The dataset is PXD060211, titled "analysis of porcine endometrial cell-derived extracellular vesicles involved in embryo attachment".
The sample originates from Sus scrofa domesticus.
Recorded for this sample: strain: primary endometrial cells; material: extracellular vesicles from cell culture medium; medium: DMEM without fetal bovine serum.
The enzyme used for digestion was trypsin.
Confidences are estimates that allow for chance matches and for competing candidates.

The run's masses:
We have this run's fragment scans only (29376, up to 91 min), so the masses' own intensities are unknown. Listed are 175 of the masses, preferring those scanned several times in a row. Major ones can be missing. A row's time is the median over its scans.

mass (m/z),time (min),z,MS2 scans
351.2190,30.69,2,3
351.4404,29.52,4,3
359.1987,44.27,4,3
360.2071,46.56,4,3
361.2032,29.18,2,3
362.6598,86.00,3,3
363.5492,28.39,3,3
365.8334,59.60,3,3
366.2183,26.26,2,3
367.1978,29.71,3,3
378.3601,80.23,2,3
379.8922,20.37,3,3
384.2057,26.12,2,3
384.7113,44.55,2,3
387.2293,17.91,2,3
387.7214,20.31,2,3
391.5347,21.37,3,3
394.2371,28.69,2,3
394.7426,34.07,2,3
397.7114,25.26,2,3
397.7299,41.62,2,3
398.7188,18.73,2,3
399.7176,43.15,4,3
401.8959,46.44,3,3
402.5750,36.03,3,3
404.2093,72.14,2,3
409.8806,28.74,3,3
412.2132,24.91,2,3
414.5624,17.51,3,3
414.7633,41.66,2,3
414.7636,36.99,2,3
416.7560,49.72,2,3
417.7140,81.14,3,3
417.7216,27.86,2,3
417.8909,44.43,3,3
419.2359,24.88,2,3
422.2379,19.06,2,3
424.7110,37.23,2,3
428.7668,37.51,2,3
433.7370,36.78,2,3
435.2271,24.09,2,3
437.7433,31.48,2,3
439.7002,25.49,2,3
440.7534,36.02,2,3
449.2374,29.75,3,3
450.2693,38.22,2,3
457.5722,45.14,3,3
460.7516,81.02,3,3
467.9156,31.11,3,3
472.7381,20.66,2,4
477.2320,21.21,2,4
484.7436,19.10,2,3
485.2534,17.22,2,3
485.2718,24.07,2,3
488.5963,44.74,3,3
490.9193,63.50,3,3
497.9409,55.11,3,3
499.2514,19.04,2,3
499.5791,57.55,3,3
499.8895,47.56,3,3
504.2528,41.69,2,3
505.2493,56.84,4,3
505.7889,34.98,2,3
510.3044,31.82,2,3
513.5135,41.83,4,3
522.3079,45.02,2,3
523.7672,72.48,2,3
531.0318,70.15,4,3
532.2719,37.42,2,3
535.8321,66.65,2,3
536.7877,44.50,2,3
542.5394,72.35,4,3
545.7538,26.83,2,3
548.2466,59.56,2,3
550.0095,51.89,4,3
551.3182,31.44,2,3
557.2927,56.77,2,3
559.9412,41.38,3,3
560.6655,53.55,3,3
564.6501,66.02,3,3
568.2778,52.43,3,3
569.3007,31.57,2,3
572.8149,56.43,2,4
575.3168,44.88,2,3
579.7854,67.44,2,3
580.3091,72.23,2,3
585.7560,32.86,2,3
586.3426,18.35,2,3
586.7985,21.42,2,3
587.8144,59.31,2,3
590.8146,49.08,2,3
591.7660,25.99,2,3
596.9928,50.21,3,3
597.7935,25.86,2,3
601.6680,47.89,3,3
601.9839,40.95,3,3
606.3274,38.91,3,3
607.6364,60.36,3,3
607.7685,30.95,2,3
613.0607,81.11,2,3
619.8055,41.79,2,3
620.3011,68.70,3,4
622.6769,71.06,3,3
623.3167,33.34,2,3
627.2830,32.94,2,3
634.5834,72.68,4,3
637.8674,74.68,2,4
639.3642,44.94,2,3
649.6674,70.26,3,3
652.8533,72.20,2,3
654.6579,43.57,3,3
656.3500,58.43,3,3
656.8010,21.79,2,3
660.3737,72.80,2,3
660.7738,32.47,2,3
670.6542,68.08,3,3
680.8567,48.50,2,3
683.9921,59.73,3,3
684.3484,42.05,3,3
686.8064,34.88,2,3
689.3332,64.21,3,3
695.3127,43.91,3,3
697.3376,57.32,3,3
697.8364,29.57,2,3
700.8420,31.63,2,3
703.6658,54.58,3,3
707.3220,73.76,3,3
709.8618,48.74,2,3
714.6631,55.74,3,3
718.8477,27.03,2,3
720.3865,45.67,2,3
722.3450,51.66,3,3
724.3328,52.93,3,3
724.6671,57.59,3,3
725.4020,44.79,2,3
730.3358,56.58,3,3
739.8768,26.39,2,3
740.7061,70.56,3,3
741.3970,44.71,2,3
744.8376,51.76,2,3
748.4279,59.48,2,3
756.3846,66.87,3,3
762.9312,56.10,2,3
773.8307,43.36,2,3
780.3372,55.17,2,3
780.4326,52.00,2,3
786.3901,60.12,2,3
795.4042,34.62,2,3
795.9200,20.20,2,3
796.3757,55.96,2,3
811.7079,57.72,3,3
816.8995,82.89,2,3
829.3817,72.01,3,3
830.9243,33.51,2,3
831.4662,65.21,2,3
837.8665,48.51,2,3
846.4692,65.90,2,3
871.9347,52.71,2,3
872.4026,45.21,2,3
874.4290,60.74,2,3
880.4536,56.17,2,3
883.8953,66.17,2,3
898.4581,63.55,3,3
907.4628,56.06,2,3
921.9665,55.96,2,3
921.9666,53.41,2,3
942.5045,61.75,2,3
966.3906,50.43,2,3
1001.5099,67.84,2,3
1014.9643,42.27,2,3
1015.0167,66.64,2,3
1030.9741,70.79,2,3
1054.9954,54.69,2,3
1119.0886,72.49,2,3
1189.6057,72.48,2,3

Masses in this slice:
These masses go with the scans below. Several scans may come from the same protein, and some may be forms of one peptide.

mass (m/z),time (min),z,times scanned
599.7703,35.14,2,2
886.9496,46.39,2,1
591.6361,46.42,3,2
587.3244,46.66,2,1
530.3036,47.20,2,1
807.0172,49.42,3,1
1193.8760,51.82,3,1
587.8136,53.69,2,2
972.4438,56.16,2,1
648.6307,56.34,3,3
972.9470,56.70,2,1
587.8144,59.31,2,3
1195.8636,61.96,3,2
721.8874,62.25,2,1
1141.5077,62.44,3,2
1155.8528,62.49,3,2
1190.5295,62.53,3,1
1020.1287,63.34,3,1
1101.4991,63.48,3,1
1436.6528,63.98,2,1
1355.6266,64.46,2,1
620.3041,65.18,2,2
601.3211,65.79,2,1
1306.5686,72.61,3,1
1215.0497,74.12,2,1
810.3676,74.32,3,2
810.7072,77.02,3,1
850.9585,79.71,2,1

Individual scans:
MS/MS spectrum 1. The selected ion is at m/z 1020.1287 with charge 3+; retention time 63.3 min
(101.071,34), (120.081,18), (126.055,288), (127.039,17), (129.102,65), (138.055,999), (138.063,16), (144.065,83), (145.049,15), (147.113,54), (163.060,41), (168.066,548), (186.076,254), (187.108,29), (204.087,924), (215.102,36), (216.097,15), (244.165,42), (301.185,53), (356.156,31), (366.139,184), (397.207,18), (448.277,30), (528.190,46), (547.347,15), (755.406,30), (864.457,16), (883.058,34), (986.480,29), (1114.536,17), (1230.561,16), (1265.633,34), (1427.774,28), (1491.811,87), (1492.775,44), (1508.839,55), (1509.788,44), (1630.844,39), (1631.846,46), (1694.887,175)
Assigned peaks: y1-H2O at 129.102, HexNAc fragment oxonium at 138.055, HexNAc fragment oxonium at 144.065, y1 at 147.113, HexNAc-2H2O oxonium at 168.066, HexNAc-H2O oxonium at 186.076, a2 at 187.108, HexNAc oxonium at 204.087, b2 at 215.102, HexHexNAc oxonium at 366.139, b4-H2O at 397.207, y4 at 448.277, Hex2HexNAc oxonium at 528.190, y5 at 547.347, b11-NH3 at 1114.536, Y0 at 1491.811, Y1 at 1694.887
Best hit: DVLSVM(+15.99)AVNVSTLK, glycosylated (about 1566 Da of glycan, composition uncertain), taking the precursor as the M+1 isotope peak, probability 90%

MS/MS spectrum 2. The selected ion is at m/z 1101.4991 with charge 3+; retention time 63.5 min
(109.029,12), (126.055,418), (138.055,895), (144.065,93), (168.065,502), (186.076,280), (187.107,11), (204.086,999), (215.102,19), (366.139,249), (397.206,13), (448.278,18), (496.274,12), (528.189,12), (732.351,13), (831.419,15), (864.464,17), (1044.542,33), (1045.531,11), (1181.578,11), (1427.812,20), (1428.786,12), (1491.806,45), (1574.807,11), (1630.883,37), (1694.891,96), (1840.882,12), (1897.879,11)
Assigned peaks: HexNAc fragment oxonium at 138.055, HexNAc fragment oxonium at 144.065, HexNAc-2H2O oxonium at 168.065, HexNAc-H2O oxonium at 186.076, a2 at 187.107, HexNAc oxonium at 204.086, b2 at 215.102, HexHexNAc oxonium at 366.139, b4-H2O at 397.206, y4 at 448.278, b5-H2O at 496.274, Hex2HexNAc oxonium at 528.189, b7 at 732.351, b8 at 831.419, b10 at 1044.542, Y0 at 1491.806, Y1 at 1694.891
Best hit: DVLSVM(+15.99)AVNVSTLK plus an N-glycan near 1810 Da; its composition is open, taking the precursor as the M+1 isotope peak, probability 90%

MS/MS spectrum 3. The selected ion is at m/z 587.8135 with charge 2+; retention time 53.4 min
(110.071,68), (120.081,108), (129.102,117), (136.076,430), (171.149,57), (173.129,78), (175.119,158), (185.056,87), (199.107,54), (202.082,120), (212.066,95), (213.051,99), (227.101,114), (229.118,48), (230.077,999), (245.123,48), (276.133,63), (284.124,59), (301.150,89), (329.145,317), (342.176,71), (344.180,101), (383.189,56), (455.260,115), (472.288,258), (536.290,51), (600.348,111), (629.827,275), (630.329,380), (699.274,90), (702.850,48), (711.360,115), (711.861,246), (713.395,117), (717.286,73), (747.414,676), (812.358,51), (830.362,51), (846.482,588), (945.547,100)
Assigned peaks: immonium F at 120.081, y1 at 175.119, a2 at 202.082, b2-H2O at 212.066, b2-NH3 at 213.051, b2 at 230.077, y2-NH3 at 245.123, int(FQ) at 276.133, a3 at 301.150, b3 at 329.145, y4-NH3 at 455.260, y4 at 472.288, y5 at 600.348, y6 at 747.414, y7 at 846.482, y8 at 945.547
Best hit: N(+0.98)NVVFQPISR, probability 50%; else NN(+0.98)VVFQPISR, probability 45%

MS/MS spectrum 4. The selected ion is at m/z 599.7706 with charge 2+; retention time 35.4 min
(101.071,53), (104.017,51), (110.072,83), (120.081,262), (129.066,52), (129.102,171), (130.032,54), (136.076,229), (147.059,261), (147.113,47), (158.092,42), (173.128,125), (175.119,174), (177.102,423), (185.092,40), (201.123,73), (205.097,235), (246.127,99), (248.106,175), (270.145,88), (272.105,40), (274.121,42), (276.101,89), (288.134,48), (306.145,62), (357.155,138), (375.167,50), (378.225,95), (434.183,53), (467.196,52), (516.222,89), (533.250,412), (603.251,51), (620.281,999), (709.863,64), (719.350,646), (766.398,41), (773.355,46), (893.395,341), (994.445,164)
Assigned peaks: immonium F at 120.081, y1-NH3 at 158.092, y1 at 175.119, a2 at 177.102, int(SP) at 185.092, b2 at 205.097, int(C[+71.0371]V-CO) at 246.127, int(TC[+71.0371]-CO) at 248.106, int(PC[+71.0371]) at 272.105, int(C[+71.0371]V) at 274.121, int(TC[+71.0371]) at 276.101, b3-H2O at 288.134, b3 at 306.145, int(TC[+71.0371]V) at 375.167, y4-NH3 at 516.222, y4 at 533.250, y5-NH3 at 603.251, y5 at 620.281, y6 at 719.350, y7 at 893.395, y8 at 994.445
Best hit: GFTC[+71.0371]VSPC[+71.0371]SR, probability 90%

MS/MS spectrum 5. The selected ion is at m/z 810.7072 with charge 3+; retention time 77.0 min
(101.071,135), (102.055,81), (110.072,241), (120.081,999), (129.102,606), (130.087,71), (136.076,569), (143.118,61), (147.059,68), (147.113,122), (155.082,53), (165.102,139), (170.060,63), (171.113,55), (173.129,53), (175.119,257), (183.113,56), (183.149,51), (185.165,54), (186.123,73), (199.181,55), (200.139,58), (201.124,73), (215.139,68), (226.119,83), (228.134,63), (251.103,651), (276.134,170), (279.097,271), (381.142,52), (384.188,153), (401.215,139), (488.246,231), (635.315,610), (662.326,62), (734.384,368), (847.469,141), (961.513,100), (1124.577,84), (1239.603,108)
Assigned peaks: immonium Q at 101.071, immonium E at 102.055, immonium F at 120.081, immonium Y at 136.076, y1 at 175.119, int(NL-CO) at 200.139, int(NL) at 228.134, a2 at 251.103, int(FQ) at 276.134, b2 at 279.097, y3-NH3 at 384.188, y3 at 401.215, y4 at 488.246, y5 at 635.315, y6 at 734.384, y7 at 847.469, y8 at 961.513, y9 at 1124.577, y10 at 1239.603
Best hit: N[+0.9840]YFQC[+71.0371]NGYKDYNLVFSPER via the M+1 peak, probability 65%; else NYFQC[+71.0371]NGYKDYNLVFSPER via the M+2 peak, probability 20%; else none of these, probability 15%

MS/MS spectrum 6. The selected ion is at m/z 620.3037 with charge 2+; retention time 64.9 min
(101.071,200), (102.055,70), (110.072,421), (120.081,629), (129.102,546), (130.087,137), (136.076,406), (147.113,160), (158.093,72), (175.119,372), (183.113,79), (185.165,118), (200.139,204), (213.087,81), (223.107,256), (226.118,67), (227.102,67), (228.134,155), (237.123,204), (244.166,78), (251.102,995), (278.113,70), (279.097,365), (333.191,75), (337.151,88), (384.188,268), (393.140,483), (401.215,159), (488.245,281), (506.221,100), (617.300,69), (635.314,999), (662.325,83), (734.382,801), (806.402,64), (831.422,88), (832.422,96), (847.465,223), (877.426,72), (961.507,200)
Assigned peaks: immonium E at 102.055, immonium F at 120.081, immonium Y at 136.076, y1-NH3 at 158.093, y1 at 175.119, int(NL-CO) at 200.139, int(PE) at 227.102, int(NL) at 228.134, a2 at 251.102, int(YN) at 278.113, b2 at 279.097, y3-NH3 at 384.188, b3 at 393.140, y3 at 401.215, y4 at 488.245, b4 at 506.221, y5-H2O at 617.300, y5 at 635.314, y6 at 734.382, y7 at 847.465, y8 at 961.507
Best hit: DYNLVFSPER, probability 99%

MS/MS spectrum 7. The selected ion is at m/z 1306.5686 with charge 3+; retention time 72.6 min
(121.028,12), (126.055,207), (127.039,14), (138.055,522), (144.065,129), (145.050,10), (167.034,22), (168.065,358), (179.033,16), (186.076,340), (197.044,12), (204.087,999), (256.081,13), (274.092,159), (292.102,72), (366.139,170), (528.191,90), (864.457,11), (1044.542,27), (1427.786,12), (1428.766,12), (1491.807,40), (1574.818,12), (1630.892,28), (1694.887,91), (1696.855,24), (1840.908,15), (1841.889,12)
Assigned peaks: nothing assigned
Best hit: none found

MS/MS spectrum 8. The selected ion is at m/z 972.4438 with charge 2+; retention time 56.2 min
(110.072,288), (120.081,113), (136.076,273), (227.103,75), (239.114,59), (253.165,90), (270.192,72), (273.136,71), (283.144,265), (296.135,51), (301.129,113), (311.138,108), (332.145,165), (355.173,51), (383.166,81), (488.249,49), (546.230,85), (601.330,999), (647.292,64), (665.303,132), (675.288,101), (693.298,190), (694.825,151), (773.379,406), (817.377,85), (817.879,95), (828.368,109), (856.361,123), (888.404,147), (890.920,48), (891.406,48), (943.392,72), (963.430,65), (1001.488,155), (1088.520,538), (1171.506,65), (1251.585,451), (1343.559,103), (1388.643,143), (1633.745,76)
Assigned peaks: immonium H at 110.072, immonium F at 120.081, immonium Y at 136.076, int(PE) at 227.103, int(TH) at 239.114, int(LR) at 270.192, int(HY-CO) at 273.136, a2 at 283.144, int(GTH) at 296.135, int(HY) at 301.129, b2 at 311.138, y3 at 332.145, int(SGTH) at 383.166, y4 at 488.249, y5 at 601.330, a6 at 665.303, b6-H2O at 675.288, b6 at 693.298, y12++ at 694.825, y7 at 773.379, y15++ at 817.377, y15++ 13C at 817.879, a7 at 828.368, b7 at 856.361, y8 at 888.404, b8 at 943.392, prec-H2O++ at 963.430, y9 at 1001.488, y10 at 1088.520, b10 at 1171.506, y11 at 1251.585, b12 at 1343.559, y12 at 1388.643, y15 at 1633.745
Best hit: YFSGTHYSLDGDLRPES, probability 99%

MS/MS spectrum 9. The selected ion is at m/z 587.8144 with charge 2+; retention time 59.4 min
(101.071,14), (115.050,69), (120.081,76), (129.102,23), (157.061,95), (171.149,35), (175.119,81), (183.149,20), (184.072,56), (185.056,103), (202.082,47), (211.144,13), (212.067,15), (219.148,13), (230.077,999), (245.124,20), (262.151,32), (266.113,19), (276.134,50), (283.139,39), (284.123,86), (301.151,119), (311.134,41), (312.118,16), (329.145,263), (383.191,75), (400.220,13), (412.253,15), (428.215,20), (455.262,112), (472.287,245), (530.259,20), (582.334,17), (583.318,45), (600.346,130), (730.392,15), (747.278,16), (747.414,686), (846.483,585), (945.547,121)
Assigned peaks: immonium Q at 101.071, immonium F at 120.081, y1 at 175.119, int(PI-CO) at 183.149, a2 at 202.082, int(PI) at 211.144, b2-H2O at 212.067, b2 at 230.077, y2-NH3 at 245.124, y2 at 262.151, int(FQ) at 276.134, a3 at 301.151, b3-H2O at 311.134, b3-NH3 at 312.118, b3 at 329.145, a4 at 400.220, b4 at 428.215, y4-NH3 at 455.262, y4 at 472.287, y5-H2O at 582.334, y5-NH3 at 583.318, y5 at 600.346, y6-NH3 at 730.392, y6 at 747.414, y7 at 846.483, y8 at 945.547
Best hit: NN(+0.98)VVFQPISR, probability 70%; else N(+0.98)NVVFQPISR, probability 30%

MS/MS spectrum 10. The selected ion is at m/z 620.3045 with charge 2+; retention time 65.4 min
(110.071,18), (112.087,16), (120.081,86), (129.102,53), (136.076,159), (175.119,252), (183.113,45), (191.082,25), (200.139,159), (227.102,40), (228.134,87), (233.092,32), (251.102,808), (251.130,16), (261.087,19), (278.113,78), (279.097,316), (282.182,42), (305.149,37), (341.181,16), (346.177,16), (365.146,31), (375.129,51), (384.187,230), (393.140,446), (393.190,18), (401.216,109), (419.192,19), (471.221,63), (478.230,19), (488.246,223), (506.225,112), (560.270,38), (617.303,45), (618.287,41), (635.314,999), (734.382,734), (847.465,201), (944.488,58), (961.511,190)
The same precursor as scan 6. The peaks in common include that scan's b4, y1, y3, y4, y5, y6, y7 and y8.
Assigned peaks: immonium R-NH3 at 112.087, immonium F at 120.081, immonium Y at 136.076, y1 at 175.119, int(NL-CO) at 200.139, int(PE) at 227.102, int(NL) at 228.134, a2 at 251.102, b2-H2O at 261.087, int(YN) at 278.113, b2 at 279.097, a3 at 365.146, b3-H2O at 375.129, y3-NH3 at 384.187, b3 at 393.140, y3 at 401.216, y4-NH3 at 471.221, a4 at 478.230, y4 at 488.246, b4 at 506.225, y5-H2O at 617.303, y5-NH3 at 618.287, y5 at 635.314, y6 at 734.382, y7 at 847.465, y8-NH3 at 944.488, y8 at 961.511
Best hit: DYNLVFSPER, probability 99%

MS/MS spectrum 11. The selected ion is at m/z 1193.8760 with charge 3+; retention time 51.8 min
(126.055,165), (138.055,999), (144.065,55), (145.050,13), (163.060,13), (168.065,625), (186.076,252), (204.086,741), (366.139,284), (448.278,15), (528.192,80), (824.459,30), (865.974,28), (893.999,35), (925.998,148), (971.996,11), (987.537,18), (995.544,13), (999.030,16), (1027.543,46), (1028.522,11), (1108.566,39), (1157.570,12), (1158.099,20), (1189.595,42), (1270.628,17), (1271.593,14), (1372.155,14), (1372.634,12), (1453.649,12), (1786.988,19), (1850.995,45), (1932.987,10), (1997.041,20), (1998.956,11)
Assigned peaks: nothing assigned
Best hit: no peptide assigned

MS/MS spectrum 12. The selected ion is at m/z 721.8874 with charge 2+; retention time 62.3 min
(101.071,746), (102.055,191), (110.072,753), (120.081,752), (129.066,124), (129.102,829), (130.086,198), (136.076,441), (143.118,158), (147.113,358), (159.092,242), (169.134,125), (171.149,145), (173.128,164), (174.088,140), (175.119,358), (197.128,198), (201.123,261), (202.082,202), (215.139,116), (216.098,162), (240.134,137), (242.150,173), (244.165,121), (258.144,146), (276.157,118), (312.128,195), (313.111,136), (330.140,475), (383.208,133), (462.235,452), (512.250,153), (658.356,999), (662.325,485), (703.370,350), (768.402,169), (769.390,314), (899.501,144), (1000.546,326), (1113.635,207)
Assigned peaks: immonium Q at 101.071, immonium E at 102.055, y1-H2O at 129.102, y1-NH3 at 130.086, y1 at 147.113, immonium W at 159.092, int(PV-CO) at 169.134, a2 at 174.088, int(PV) at 197.128, b2 at 202.082, int(LT) at 215.139, int(SQ) at 216.098, int(QL) at 242.150, y2-H2O at 258.144, y2 at 276.157, b3-H2O at 312.128, b3-NH3 at 313.111, b3 at 330.140, int(PVW) at 383.208, y3 at 462.235, int(PVWE) at 512.250, y5 at 658.356, y6-NH3 at 769.390, y7 at 899.501, y8 at 1000.546, y9 at 1113.635
Best hit: NSQLTLQPVWEK, probability 99%

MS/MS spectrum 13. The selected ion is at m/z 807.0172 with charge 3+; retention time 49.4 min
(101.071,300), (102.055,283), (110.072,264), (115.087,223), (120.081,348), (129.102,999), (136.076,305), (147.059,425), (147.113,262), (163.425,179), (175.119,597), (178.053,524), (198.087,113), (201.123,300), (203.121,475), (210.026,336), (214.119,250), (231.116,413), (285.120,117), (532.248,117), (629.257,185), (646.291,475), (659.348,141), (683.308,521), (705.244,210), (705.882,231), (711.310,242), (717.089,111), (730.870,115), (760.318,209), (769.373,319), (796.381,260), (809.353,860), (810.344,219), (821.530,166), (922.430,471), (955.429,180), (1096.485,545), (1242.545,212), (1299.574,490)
Assigned peaks: immonium Q at 101.071, immonium E at 102.055, immonium Y at 136.076, y1 at 175.119, a2 at 203.121, b2 at 231.116, y4 at 532.248, y5 at 646.291, y6 at 809.353, y7 at 922.430, y8 at 1096.485
Best hit: MVVC[+71.0371]TC[+71.0371]QAESQC[+71.0371]LYNQNDR via the M+1 peak, probability 90%

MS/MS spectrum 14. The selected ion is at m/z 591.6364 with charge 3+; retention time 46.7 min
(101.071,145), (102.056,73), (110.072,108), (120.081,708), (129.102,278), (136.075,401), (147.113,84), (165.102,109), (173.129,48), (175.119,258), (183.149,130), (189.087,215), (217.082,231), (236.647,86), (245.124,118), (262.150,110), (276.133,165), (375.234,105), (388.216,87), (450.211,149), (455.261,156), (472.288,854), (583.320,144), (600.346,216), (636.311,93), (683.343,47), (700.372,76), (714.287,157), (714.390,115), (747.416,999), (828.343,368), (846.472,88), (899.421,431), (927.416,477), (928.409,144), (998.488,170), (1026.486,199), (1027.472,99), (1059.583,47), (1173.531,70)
Assigned peaks: immonium Q at 101.071, immonium E at 102.056, immonium F at 120.081, y1 at 175.119, a2 at 189.087, b2 at 217.082, y4++ at 236.647, y2-NH3 at 245.124, y2 at 262.150, int(FQ) at 276.133, y3 at 375.234, y4-NH3 at 455.261, y4 at 472.288, y5-NH3 at 583.320, y5 at 600.346, y12++ at 714.390, y6 at 747.416, b7 at 828.343, a8 at 899.421, b8 at 927.416, a9 at 998.488, b9 at 1026.486
Best hit: SEEPRNN(+0.98)VVFQPISR, probability 55%; else SEEPRN(+0.98)NVVFQPISR, probability 45%

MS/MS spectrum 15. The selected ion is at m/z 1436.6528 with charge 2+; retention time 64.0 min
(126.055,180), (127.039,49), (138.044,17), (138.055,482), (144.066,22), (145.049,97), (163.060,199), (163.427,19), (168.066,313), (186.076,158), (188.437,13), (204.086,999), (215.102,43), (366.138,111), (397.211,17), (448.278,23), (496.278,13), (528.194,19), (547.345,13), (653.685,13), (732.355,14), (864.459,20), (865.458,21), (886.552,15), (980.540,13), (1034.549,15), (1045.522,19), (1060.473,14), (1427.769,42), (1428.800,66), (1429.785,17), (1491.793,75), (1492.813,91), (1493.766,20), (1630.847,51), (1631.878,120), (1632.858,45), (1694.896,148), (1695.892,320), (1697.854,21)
Assigned peaks: HexNAc fragment oxonium at 138.055, HexNAc fragment oxonium at 144.066, HexNAc-2H2O oxonium at 168.066, HexNAc-H2O oxonium at 186.076, HexNAc oxonium at 204.086, b2 at 215.102, HexHexNAc oxonium at 366.138, b4-H2O at 397.211, y4 at 448.278, b5-H2O at 496.278, Hex2HexNAc oxonium at 528.194, y5 at 547.345, b7 at 732.355, b10-CH4SO at 980.540, Y0 at 1491.793, Y1 at 1694.896, Y1 13C at 1695.892
Best hit: DVLSVM(+15.99)AVN(+1378.48)VSTLK via the M+2 peak, probability 90%

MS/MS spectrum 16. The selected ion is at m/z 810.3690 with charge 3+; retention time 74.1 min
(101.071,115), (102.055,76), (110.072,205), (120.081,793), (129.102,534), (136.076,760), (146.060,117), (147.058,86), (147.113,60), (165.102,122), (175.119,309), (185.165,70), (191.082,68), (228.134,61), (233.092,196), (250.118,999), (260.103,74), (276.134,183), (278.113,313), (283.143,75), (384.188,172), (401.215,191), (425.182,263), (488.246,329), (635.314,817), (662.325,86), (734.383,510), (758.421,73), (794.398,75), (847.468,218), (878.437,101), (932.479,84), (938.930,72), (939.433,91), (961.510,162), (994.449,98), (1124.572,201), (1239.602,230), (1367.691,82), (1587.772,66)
Compared with scan 10, the neutral mass is about 1189.49 Da heavier. Shared peaks include scan 10's y1, y3, y4, y5, y6, y7 and y8.
Assigned peaks: immonium Q at 101.071, immonium E at 102.055, immonium F at 120.081, immonium Y at 136.076, y1 at 175.119, int(NL) at 228.134, a2 at 250.118, b2-H2O at 260.103, int(FQ) at 276.134, b2 at 278.113, y3-NH3 at 384.188, y3 at 401.215, b3 at 425.182, y4 at 488.246, y5 at 635.314, y6 at 734.383, y13++ at 794.398, y7 at 847.468, y15++ at 938.930, y15++ 13C at 939.433, y8 at 961.510, y16-NH3++ at 994.449, y9 at 1124.572, y10 at 1239.602, y11 at 1367.691, y13 at 1587.772
Best hit: NYFQC[+71.0371]N[+0.9840]GYKDYNLVFSPER, probability 90%

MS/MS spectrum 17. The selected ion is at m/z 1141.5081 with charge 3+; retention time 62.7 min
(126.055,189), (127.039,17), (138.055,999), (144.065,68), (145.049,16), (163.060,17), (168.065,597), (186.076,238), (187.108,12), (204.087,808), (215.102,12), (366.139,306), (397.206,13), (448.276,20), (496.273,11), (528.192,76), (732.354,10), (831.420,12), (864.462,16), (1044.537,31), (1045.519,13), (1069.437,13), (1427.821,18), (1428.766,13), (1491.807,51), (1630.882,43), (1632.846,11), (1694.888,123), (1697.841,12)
Assigned peaks: HexNAc fragment oxonium at 138.055, HexNAc fragment oxonium at 144.065, HexNAc-2H2O oxonium at 168.065, HexNAc-H2O oxonium at 186.076, a2 at 187.108, HexNAc oxonium at 204.087, b2 at 215.102, HexHexNAc oxonium at 366.139, b4-H2O at 397.206, y4 at 448.276, b5-H2O at 496.273, Hex2HexNAc oxonium at 528.192, b7 at 732.354, b8 at 831.420, b10 at 1044.537, Y0 at 1491.807, Y1 at 1694.888
Best hit: DVLSVM(+15.99)AVNVSTLK plus an N-glycan near 1931 Da; its composition is open, probability 90%

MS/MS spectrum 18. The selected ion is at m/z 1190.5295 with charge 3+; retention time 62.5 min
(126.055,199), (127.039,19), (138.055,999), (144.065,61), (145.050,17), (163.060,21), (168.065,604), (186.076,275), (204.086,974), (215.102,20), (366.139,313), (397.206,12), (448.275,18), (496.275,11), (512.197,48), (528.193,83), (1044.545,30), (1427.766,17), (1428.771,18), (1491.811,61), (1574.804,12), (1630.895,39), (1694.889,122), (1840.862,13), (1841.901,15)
Assigned peaks: nothing assigned
Best hit: no confident match

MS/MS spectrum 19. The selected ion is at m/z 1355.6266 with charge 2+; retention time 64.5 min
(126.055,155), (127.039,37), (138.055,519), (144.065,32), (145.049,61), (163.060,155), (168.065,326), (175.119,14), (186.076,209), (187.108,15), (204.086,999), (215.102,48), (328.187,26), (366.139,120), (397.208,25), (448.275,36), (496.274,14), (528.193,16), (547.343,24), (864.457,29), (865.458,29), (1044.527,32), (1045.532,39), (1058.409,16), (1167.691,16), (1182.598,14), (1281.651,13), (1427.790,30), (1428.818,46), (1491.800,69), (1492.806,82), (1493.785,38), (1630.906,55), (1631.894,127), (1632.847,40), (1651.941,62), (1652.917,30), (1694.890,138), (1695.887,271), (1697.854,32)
Assigned peaks: HexNAc fragment oxonium at 138.055, HexNAc fragment oxonium at 144.065, HexNAc-2H2O oxonium at 168.065, HexNAc-H2O oxonium at 186.076, a2 at 187.108, HexNAc oxonium at 204.086, b2 at 215.102, b3 at 328.187, HexHexNAc oxonium at 366.139, b4-H2O at 397.208, y4 at 448.275, b5-H2O at 496.274, Hex2HexNAc oxonium at 528.193, y5 at 547.343, b10 at 1044.527, b10 13C at 1045.532, Y0 at 1491.800, Y0 13C at 1492.806, Y1 at 1694.890, Y1 13C at 1695.887
Best hit: DVLSVM(+15.99)AVN(+1216.42)VSTLK via the M+2 peak, probability 90%

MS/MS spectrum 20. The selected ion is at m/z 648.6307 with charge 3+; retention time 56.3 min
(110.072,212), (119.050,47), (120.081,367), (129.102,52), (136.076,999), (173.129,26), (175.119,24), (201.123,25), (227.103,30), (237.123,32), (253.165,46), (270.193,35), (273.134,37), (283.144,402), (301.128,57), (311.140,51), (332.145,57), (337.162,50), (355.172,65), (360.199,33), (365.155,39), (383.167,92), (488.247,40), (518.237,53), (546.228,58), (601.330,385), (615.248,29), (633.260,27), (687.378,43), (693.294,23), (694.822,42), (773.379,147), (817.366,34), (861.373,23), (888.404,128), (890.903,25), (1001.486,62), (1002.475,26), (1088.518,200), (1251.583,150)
The same neutral mass as scan 8, in a different charge state and at about the same time. Shared peaks include that scan's y5, y7, y8, y9, y10, y11, y12++ and y15++.
Assigned peaks: immonium H at 110.072, immonium F at 120.081, immonium Y at 136.076, int(SL-CO) at 173.129, int(SL) at 201.123, int(PE) at 227.103, int(LR) at 270.193, int(HY-CO) at 273.134, a2 at 283.144, int(HY) at 301.128, b2 at 311.140, y3 at 332.145, int(SGTH) at 383.167, y4 at 488.247, y5 at 601.330, b6 at 693.294, y12++ at 694.822, y7 at 773.379, y15++ at 817.366, y8 at 888.404, y16++ at 890.903, y9 at 1001.486, y10 at 1088.518, y11 at 1251.583
Best hit: YFSGTHYSLDGDLRPES, probability 99%

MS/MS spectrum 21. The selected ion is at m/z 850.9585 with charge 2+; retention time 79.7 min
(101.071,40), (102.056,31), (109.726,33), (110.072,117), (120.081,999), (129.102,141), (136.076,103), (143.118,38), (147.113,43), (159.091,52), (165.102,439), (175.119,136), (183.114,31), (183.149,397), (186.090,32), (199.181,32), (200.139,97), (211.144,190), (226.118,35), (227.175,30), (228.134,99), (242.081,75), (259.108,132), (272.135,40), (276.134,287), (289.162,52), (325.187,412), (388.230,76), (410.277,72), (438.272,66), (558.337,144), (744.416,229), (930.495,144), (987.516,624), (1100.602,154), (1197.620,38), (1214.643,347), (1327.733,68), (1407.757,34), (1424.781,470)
Assigned peaks: immonium Q at 101.071, immonium F at 120.081, immonium W at 159.091, y1 at 175.119, int(PI-CO) at 183.149, int(IN-CO) at 200.139, int(PI) at 211.144, int(QP) at 226.118, int(IN) at 228.134, b2-NH3 at 259.108, y2-NH3 at 272.135, b2 at 276.134, y2 at 289.162, int(PIN) at 325.187, y3 at 388.230, int(PINI) at 438.272, y5 at 558.337, y6 at 744.416, y7 at 930.495, y8 at 987.516, y9 at 1100.602, y10-NH3 at 1197.620, y10 at 1214.643, y11 at 1327.733, y12-NH3 at 1407.757, y12 at 1424.781
Best hit: FQPINIGWWGIVNR via the M+1 peak, probability 99%

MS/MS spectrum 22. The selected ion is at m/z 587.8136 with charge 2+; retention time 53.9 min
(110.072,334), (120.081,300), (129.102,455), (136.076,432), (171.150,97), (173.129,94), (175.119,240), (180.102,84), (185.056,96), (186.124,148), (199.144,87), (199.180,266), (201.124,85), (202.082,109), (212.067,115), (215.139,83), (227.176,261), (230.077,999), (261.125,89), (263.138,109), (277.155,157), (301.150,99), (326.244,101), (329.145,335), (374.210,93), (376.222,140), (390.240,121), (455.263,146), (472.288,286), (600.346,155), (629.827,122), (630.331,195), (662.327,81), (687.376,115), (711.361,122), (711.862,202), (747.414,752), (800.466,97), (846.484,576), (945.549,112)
Assigned peaks: immonium F at 120.081, int(VV-CO) at 171.150, int(IS-CO) at 173.129, y1 at 175.119, int(VV) at 199.144, int(IS) at 201.124, a2 at 202.082, b2-H2O at 212.067, b2 at 230.077, a3 at 301.150, b3 at 329.145, y6++ at 374.210, y4-NH3 at 455.263, y4 at 472.288, y5 at 600.346, y6 at 747.414, y7 at 846.484, y8 at 945.549
Best hit: NN(+0.98)VVFQPISR, probability 55%; else N(+0.98)NVVFQPISR, probability 45%

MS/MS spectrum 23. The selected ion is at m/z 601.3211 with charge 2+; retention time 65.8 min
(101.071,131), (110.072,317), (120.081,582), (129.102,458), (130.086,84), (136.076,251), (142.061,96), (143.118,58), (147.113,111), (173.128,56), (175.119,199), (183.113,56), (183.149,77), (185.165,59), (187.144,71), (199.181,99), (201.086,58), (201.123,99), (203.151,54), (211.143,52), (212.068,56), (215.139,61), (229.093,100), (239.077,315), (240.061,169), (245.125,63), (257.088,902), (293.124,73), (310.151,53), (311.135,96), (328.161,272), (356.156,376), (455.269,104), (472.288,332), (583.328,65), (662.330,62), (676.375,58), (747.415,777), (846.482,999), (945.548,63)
Assigned peaks: immonium Q at 101.071, immonium F at 120.081, int(IS-CO) at 173.128, y1 at 175.119, int(IS-H2O) at 183.113, int(PI-CO) at 183.149, int(IS) at 201.123, int(PI) at 211.143, a2 at 229.093, b2-H2O at 239.077, b2-NH3 at 240.061, y2-NH3 at 245.125, b2 at 257.088, a3 at 328.161, b3 at 356.156, y4 at 472.288, y6 at 747.415, y7 at 846.482, y8 at 945.548
Best hit: (+27.99)-NNVVFQPISR, probability 85%; else none of these, probability 15%

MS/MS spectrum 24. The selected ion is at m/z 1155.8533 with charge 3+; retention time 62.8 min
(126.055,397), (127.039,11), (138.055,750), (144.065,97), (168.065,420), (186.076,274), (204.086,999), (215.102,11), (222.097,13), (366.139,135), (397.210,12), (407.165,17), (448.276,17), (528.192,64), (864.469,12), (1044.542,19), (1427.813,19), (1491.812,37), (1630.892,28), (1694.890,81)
Assigned peaks: nothing assigned
Best hit: no reliable match

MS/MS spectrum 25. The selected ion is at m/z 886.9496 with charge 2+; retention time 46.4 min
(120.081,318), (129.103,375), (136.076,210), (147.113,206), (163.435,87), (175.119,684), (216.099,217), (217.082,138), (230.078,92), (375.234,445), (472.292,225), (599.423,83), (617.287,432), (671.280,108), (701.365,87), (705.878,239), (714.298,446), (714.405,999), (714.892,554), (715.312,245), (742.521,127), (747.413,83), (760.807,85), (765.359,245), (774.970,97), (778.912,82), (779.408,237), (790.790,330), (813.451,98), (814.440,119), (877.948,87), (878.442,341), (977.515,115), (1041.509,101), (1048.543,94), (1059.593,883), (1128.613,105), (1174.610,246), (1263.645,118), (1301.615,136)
Relative to scan 23, this peptide measures about 571.26 Da heavier. Shared peaks include that scan's y1, y4 and y6.
Assigned peaks: immonium F at 120.081, y1 at 175.119, b2 at 217.082, int(N(+0.98)N) at 230.078, y3 at 375.234, y4 at 472.292, y12-NH3++ at 705.878, b6 at 714.298, y12++ at 714.405, y6 at 747.413, y13++ at 778.912, prec-H2O++ at 877.948, prec-NH3++ at 878.442, y9 at 1059.593, y10 at 1174.610, b11 at 1301.615
Best hit: SEEPRN(+0.98)NVVFQPISR, probability 99%

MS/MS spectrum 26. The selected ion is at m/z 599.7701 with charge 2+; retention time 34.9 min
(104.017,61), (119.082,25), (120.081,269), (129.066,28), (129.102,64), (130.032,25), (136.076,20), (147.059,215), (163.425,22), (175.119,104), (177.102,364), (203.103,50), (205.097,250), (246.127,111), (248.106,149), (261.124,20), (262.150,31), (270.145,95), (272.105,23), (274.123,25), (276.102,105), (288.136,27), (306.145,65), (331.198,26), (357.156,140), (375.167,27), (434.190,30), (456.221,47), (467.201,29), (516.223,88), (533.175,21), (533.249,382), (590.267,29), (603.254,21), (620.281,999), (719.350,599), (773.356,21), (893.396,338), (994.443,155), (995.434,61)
The same precursor as scan 4. Recurring here: scan 4's b2, b3, y1, y4, y5, y6, y7 and y8.
Assigned peaks: immonium F at 120.081, y1 at 175.119, a2 at 177.102, b2 at 205.097, int(C[+71.0371]V-CO) at 246.127, int(TC[+71.0371]-CO) at 248.106, y2 at 262.150, int(PC[+71.0371]) at 272.105, int(C[+71.0371]V) at 274.123, int(TC[+71.0371]) at 276.102, b3-H2O at 288.136, b3 at 306.145, int(TC[+71.0371]V-H2O) at 357.156, int(TC[+71.0371]V) at 375.167, y4-NH3 at 516.223, y4 at 533.249, y5-NH3 at 603.254, y5 at 620.281, y6 at 719.350, y7 at 893.396, y8 at 994.443
Best hit: GFTC[+71.0371]VSPC[+71.0371]SR, probability 90%

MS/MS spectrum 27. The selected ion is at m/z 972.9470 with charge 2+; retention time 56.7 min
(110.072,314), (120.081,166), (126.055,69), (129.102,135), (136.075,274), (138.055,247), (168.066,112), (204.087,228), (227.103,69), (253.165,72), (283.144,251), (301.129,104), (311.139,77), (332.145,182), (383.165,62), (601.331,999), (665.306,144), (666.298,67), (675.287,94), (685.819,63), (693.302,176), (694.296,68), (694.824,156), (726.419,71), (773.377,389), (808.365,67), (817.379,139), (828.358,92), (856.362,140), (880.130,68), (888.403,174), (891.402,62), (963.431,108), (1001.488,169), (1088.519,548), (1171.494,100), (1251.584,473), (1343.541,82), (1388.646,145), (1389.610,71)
Assigned peaks: immonium H at 110.072, immonium F at 120.081, immonium Y at 136.075, int(PE) at 227.103, a2 at 283.144, int(HY) at 301.129, b2 at 311.139, y3 at 332.145, int(SGTH) at 383.165, y5 at 601.331, a6 at 665.306, b6-H2O at 675.287, y12-H2O++ at 685.819, b6 at 693.302, y12++ at 694.824, y7 at 773.377, y15-H2O++ at 808.365, y15++ at 817.379, b7 at 856.362, y8 at 888.403, prec-H2O++ at 963.431, y9 at 1001.488, y10 at 1088.519, b10 at 1171.494, y11 at 1251.584, b12 at 1343.541, y12 at 1388.646
Best hit: YFSGTHYSLDGDLRPES via the M+1 peak, probability 99%

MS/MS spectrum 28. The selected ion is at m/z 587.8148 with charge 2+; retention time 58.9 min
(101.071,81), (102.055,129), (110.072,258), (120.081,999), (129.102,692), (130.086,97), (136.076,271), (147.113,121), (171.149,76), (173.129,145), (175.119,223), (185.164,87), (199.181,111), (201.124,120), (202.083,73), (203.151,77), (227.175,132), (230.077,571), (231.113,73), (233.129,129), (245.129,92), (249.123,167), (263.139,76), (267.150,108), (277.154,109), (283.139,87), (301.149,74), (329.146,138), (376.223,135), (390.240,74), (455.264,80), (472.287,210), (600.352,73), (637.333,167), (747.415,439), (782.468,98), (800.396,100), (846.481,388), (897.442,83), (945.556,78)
Against scan 25, this peptide measures about 598.27 Da lighter. Recurring here: scan 25's y1, y4 and y6.
Assigned peaks: immonium Q at 101.071, immonium F at 120.081, int(IS-CO) at 173.129, y1 at 175.119, int(IS) at 201.124, a2 at 202.083, b2 at 230.077, a3 at 301.149, b3 at 329.146, y4-NH3 at 455.264, y4 at 472.287, y5 at 600.352, y6 at 747.415, b7 at 800.396, y7 at 846.481, y8 at 945.556
Best hit: NN(+0.98)VVFQPISR, probability 65%; else N(+0.98)NVVFQPISR, probability 35%

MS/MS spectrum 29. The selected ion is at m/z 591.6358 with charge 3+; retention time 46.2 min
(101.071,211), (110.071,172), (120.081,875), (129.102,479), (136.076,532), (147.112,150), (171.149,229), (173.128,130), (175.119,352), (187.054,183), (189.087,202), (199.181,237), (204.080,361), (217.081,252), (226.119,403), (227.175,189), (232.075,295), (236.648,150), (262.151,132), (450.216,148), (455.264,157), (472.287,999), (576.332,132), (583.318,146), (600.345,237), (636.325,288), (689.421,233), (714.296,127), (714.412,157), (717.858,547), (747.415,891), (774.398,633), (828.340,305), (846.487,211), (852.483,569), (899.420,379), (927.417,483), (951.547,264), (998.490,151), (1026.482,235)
Same neutral mass as scan 25, at another charge and at about the same time. The peaks in common include that scan's b2, y1, y4 and y6.
Assigned peaks: immonium Q at 101.071, immonium F at 120.081, y1 at 175.119, a2 at 189.087, b2 at 217.081, int(QP) at 226.119, y4++ at 236.648, y2 at 262.151, y4-NH3 at 455.264, y4 at 472.287, y5-NH3 at 583.318, y5 at 600.345, y6 at 747.415, b7 at 828.340, y7 at 846.487, a8 at 899.420, b8 at 927.417, a9 at 998.490, b9 at 1026.482
Best hit: SEEPRN(+0.98)NVVFQPISR, probability 75%; else SEEPRNN(+0.98)VVFQPISR, probability 25%

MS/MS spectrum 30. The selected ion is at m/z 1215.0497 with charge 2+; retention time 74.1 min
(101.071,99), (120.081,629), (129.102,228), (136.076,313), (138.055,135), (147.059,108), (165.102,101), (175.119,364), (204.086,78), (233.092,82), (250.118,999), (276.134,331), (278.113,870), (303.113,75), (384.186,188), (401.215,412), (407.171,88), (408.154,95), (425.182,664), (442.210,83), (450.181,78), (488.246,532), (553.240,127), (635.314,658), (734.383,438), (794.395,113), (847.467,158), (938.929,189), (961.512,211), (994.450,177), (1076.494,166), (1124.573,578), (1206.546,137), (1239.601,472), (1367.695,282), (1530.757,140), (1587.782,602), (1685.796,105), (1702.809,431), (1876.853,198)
Same neutral mass as scan 16, at another charge and at about the same time. The peaks in common include that scan's y7, y8, y9, y10, y11, y13, y13++ and y15++.
Assigned peaks: immonium Q at 101.071, immonium F at 120.081, immonium Y at 136.076, y1 at 175.119, a2 at 250.118, int(FQ) at 276.134, b2 at 278.113, int(QC[+71.0371]) at 303.113, y3-NH3 at 384.186, y3 at 401.215, b3-H2O at 407.171, b3-NH3 at 408.154, b3 at 425.182, int(FQC[+71.0371]) at 450.181, y4 at 488.246, b4 at 553.240, y5 at 635.314, y6 at 734.383, y13++ at 794.395, y7 at 847.467, y15++ at 938.929, y8 at 961.512, y16-NH3++ at 994.450, y17++ at 1076.494, y9 at 1124.573, y10 at 1239.601, y11 at 1367.695, y12 at 1530.757, y13 at 1587.782, y14 at 1702.809, y15 at 1876.853
Best hit: NYFQC[+71.0371]N[+0.9840]GYKDYNLVFSPER, probability 90%

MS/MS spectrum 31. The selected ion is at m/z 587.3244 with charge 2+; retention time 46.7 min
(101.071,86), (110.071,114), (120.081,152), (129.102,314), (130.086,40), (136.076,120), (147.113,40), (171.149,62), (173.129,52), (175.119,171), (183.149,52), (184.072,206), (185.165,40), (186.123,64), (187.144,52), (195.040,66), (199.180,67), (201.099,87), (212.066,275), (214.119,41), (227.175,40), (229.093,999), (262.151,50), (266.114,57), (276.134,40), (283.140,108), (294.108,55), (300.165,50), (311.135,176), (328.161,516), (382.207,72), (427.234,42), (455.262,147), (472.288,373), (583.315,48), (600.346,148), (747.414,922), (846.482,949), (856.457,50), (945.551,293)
Against scan 23, this peptide measures about 27.99 Da lighter. Shared peaks include that scan's y1, y4, y6, y7 and y8. Shifted by that mass: that scan's b2 to 229.093, b3 to 328.161.
Assigned peaks: immonium Q at 101.071, immonium F at 120.081, y1 at 175.119, int(NV-CO) at 186.123, a2 at 201.099, b2-NH3 at 212.066, int(NV) at 214.119, b2 at 229.093, y2 at 262.151, int(FQ) at 276.134, a3 at 300.165, b3-NH3 at 311.135, b3 at 328.161, b4 at 427.234, y4-NH3 at 455.262, y4 at 472.288, y5-NH3 at 583.315, y5 at 600.346, y6 at 747.414, y7 at 846.482, y8 at 945.551
Best hit: NNVVFQPISR, probability 99%

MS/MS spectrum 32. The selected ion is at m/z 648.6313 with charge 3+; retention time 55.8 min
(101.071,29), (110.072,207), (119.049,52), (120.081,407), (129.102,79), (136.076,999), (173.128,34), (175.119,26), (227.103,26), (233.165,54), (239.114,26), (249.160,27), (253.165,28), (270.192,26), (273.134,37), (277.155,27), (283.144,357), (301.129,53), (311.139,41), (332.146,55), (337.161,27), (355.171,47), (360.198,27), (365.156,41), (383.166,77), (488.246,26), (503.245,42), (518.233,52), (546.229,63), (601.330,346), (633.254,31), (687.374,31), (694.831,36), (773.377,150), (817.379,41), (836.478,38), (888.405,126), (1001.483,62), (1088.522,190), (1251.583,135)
Same neutral mass as scan 8, at another charge and at about the same time. Recurring here: that scan's y5, y7, y8, y9, y10, y11, y12++ and y15++.
Assigned peaks: immonium H at 110.072, immonium F at 120.081, immonium Y at 136.076, int(PE) at 227.103, int(TH) at 239.114, int(LR) at 270.192, int(HY-CO) at 273.134, a2 at 283.144, int(HY) at 301.129, b2 at 311.139, y3 at 332.146, int(SGTH) at 383.166, y4 at 488.246, y5 at 601.330, y12++ at 694.831, y7 at 773.377, y15++ at 817.379, y8 at 888.405, y9 at 1001.483, y10 at 1088.522, y11 at 1251.583
Best hit: YFSGTHYSLDGDLRPES, probability 99%

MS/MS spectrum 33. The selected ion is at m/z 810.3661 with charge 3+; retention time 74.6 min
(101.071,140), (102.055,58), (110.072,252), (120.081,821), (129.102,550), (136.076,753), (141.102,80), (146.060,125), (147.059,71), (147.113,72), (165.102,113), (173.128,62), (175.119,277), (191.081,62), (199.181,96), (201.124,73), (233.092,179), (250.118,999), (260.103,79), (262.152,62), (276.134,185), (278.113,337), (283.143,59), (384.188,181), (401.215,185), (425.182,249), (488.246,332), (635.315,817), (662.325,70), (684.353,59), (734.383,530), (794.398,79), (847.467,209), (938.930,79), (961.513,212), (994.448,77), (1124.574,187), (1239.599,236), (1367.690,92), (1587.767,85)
Same neutral mass as scan 30, at another charge and at about the same time. Recurring here: that scan's y7, y8, y9, y10, y11, y13, y13++ and y15++.
Assigned peaks: immonium Q at 101.071, immonium E at 102.055, immonium F at 120.081, immonium Y at 136.076, y1 at 175.119, a2 at 250.118, b2-H2O at 260.103, int(FQ) at 276.134, b2 at 278.113, y3-NH3 at 384.188, y3 at 401.215, b3 at 425.182, y4 at 488.246, y5 at 635.315, y11++ at 684.353, y6 at 734.383, y13++ at 794.398, y7 at 847.467, y15++ at 938.930, y8 at 961.513, y16-NH3++ at 994.448, y9 at 1124.574, y10 at 1239.599, y11 at 1367.690, y13 at 1587.767
Best hit: NYFQC[+71.0371]N[+0.9840]GYKDYNLVFSPER, probability 90%

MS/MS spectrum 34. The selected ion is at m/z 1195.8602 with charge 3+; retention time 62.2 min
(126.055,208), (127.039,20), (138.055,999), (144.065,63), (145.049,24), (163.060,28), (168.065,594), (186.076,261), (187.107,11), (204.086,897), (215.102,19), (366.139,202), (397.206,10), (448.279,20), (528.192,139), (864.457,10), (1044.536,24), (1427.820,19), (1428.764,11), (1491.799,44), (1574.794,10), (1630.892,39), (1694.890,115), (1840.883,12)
Assigned peaks: nothing assigned
Best hit: no reliable match

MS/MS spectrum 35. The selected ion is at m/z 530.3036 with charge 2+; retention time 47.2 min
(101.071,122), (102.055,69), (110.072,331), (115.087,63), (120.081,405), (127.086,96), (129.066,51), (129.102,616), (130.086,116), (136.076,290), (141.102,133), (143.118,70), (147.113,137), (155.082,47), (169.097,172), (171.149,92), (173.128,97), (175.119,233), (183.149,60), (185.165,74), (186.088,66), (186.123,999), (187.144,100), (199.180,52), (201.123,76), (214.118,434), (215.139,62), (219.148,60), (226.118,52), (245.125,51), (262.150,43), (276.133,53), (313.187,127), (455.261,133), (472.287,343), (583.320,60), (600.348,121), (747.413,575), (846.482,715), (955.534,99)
Compared with scan 31, the neutral mass is about 114.04 Da lighter. Shared peaks include that scan's y1, y2, y4, y5, y6 and y7. Shifted by that mass: that scan's b3 to 214.118 (b2 here), b4 to 313.187 (b3 here).
Assigned peaks: immonium Q at 101.071, immonium F at 120.081, int(IS-CO) at 173.128, y1 at 175.119, a2 at 186.123, int(IS) at 201.123, b2 at 214.118, int(QP) at 226.118, y2-NH3 at 245.125, y2 at 262.150, int(FQ) at 276.133, b3 at 313.187, y4-NH3 at 455.261, y4 at 472.287, y5-NH3 at 583.320, y5 at 600.348, y6 at 747.413, y7 at 846.482
Best hit: NVVFQPISR, probability 99%

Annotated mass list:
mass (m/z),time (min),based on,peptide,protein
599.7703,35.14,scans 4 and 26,GFTC[+71.0371]VSPC[+71.0371]SR,"Mucin 4, cell surface associated (A0A4X1TT25)"
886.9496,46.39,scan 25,SEEPRN(+0.98)NVVFQPISR,"Mucin 4, cell surface associated (A0A4X1TT25)"
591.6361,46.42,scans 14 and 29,SEEPRN(+0.98)NVVFQPISR (site uncertain),"Mucin 4, cell surface associated (A0A4X1TT25)"
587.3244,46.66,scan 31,NNVVFQPISR,"Mucin 4, cell surface associated (A0A4X1TT25)"
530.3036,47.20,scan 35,NVVFQPISR,"Mucin 4, cell surface associated (A0A4X1TT25)"
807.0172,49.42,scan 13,MVVC[+71.0371]TC[+71.0371]QAESQC[+71.0371]LYNQNDR via the M+1 peak,"Mucin 4, cell surface associated (A0A4X1TT25)"
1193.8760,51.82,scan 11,no label,-
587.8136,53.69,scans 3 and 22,NN(+0.98)VVFQPISR (site uncertain),"Mucin 4, cell surface associated (A0A4X1TT25)"
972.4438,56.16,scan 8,YFSGTHYSLDGDLRPES,"Mucin 4, cell surface associated (A0A4X1TT25)"
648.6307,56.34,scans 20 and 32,YFSGTHYSLDGDLRPES,"Mucin 4, cell surface associated (A0A4X1TT25)"
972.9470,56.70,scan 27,YFSGTHYSLDGDLRPES via the M+1 peak,"Mucin 4, cell surface associated (A0A4X1TT25)"
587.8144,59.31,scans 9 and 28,NN(+0.98)VVFQPISR (site uncertain),"Mucin 4, cell surface associated (A0A4X1TT25)"
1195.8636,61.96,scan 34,no label,-
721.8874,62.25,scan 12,NSQLTLQPVWEK,"Mucin 4, cell surface associated (A0A4X1TT25)"
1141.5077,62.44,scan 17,DVLSVM(+15.99)AVNVSTLK plus an N-glycan near 1931 Da; its composition is open,"Mucin 4, cell surface associated (A0A4X1TT25)"
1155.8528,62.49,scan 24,no label,-
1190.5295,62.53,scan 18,no label,-
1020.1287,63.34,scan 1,"DVLSVM(+15.99)AVNVSTLK carrying about 1566 Da of N-glycan of unsettled composition, taking the precursor as the M+1 isotope peak","Mucin 4, cell surface associated (A0A4X1TT25)"
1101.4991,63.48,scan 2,"DVLSVM(+15.99)AVNVSTLK carrying about 1810 Da of N-glycan of unsettled composition, taking the precursor as the M+1 isotope peak","Mucin 4, cell surface associated (A0A4X1TT25)"
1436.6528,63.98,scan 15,DVLSVM(+15.99)AVN(+1378.48)VSTLK via the M+2 peak,"Mucin 4, cell surface associated (A0A4X1TT25)"
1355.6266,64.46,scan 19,DVLSVM(+15.99)AVN(+1216.42)VSTLK via the M+2 peak,"Mucin 4, cell surface associated (A0A4X1TT25)"
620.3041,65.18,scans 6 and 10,DYNLVFSPER,"Mucin 4, cell surface associated (A0A4X1TT25)"
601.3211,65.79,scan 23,(+27.99)-NNVVFQPISR,"Mucin 4, cell surface associated (A0A4X1TT25)"
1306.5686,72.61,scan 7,no label,-
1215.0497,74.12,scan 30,NYFQC[+71.0371]N[+0.9840]GYKDYNLVFSPER,"Mucin 4, cell surface associated (A0A4X1TT25)"
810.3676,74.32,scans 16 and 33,NYFQC[+71.0371]N[+0.9840]GYKDYNLVFSPER,"Mucin 4, cell surface associated (A0A4X1TT25)"
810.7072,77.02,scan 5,N[+0.9840]YFQC[+71.0371]NGYKDYNLVFSPER via the M+1 peak (uncertain),"Mucin 4, cell surface associated (A0A4X1TT25)"
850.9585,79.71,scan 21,FQPINIGWWGIVNR via the M+1 peak,"Mucin 4, cell surface associated (A0A4X1TT25)"

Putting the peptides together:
- Scans 1, 2, 3, 4, 5, 6, 8, 9, 10, 12, 13, 14, 15, 16, 17, 19, 20, 21, 22, 23, 25, 26, 27, 28, 29, 30, 31, 32, 33 and 35: 11 peptides of Mucin 4, cell surface associated (A0A4X1TT25). These scans cover residues 238-249, 315-328, 752-770, 995-1009, 1011-1053 and 1122-1138 of its 1138 residues.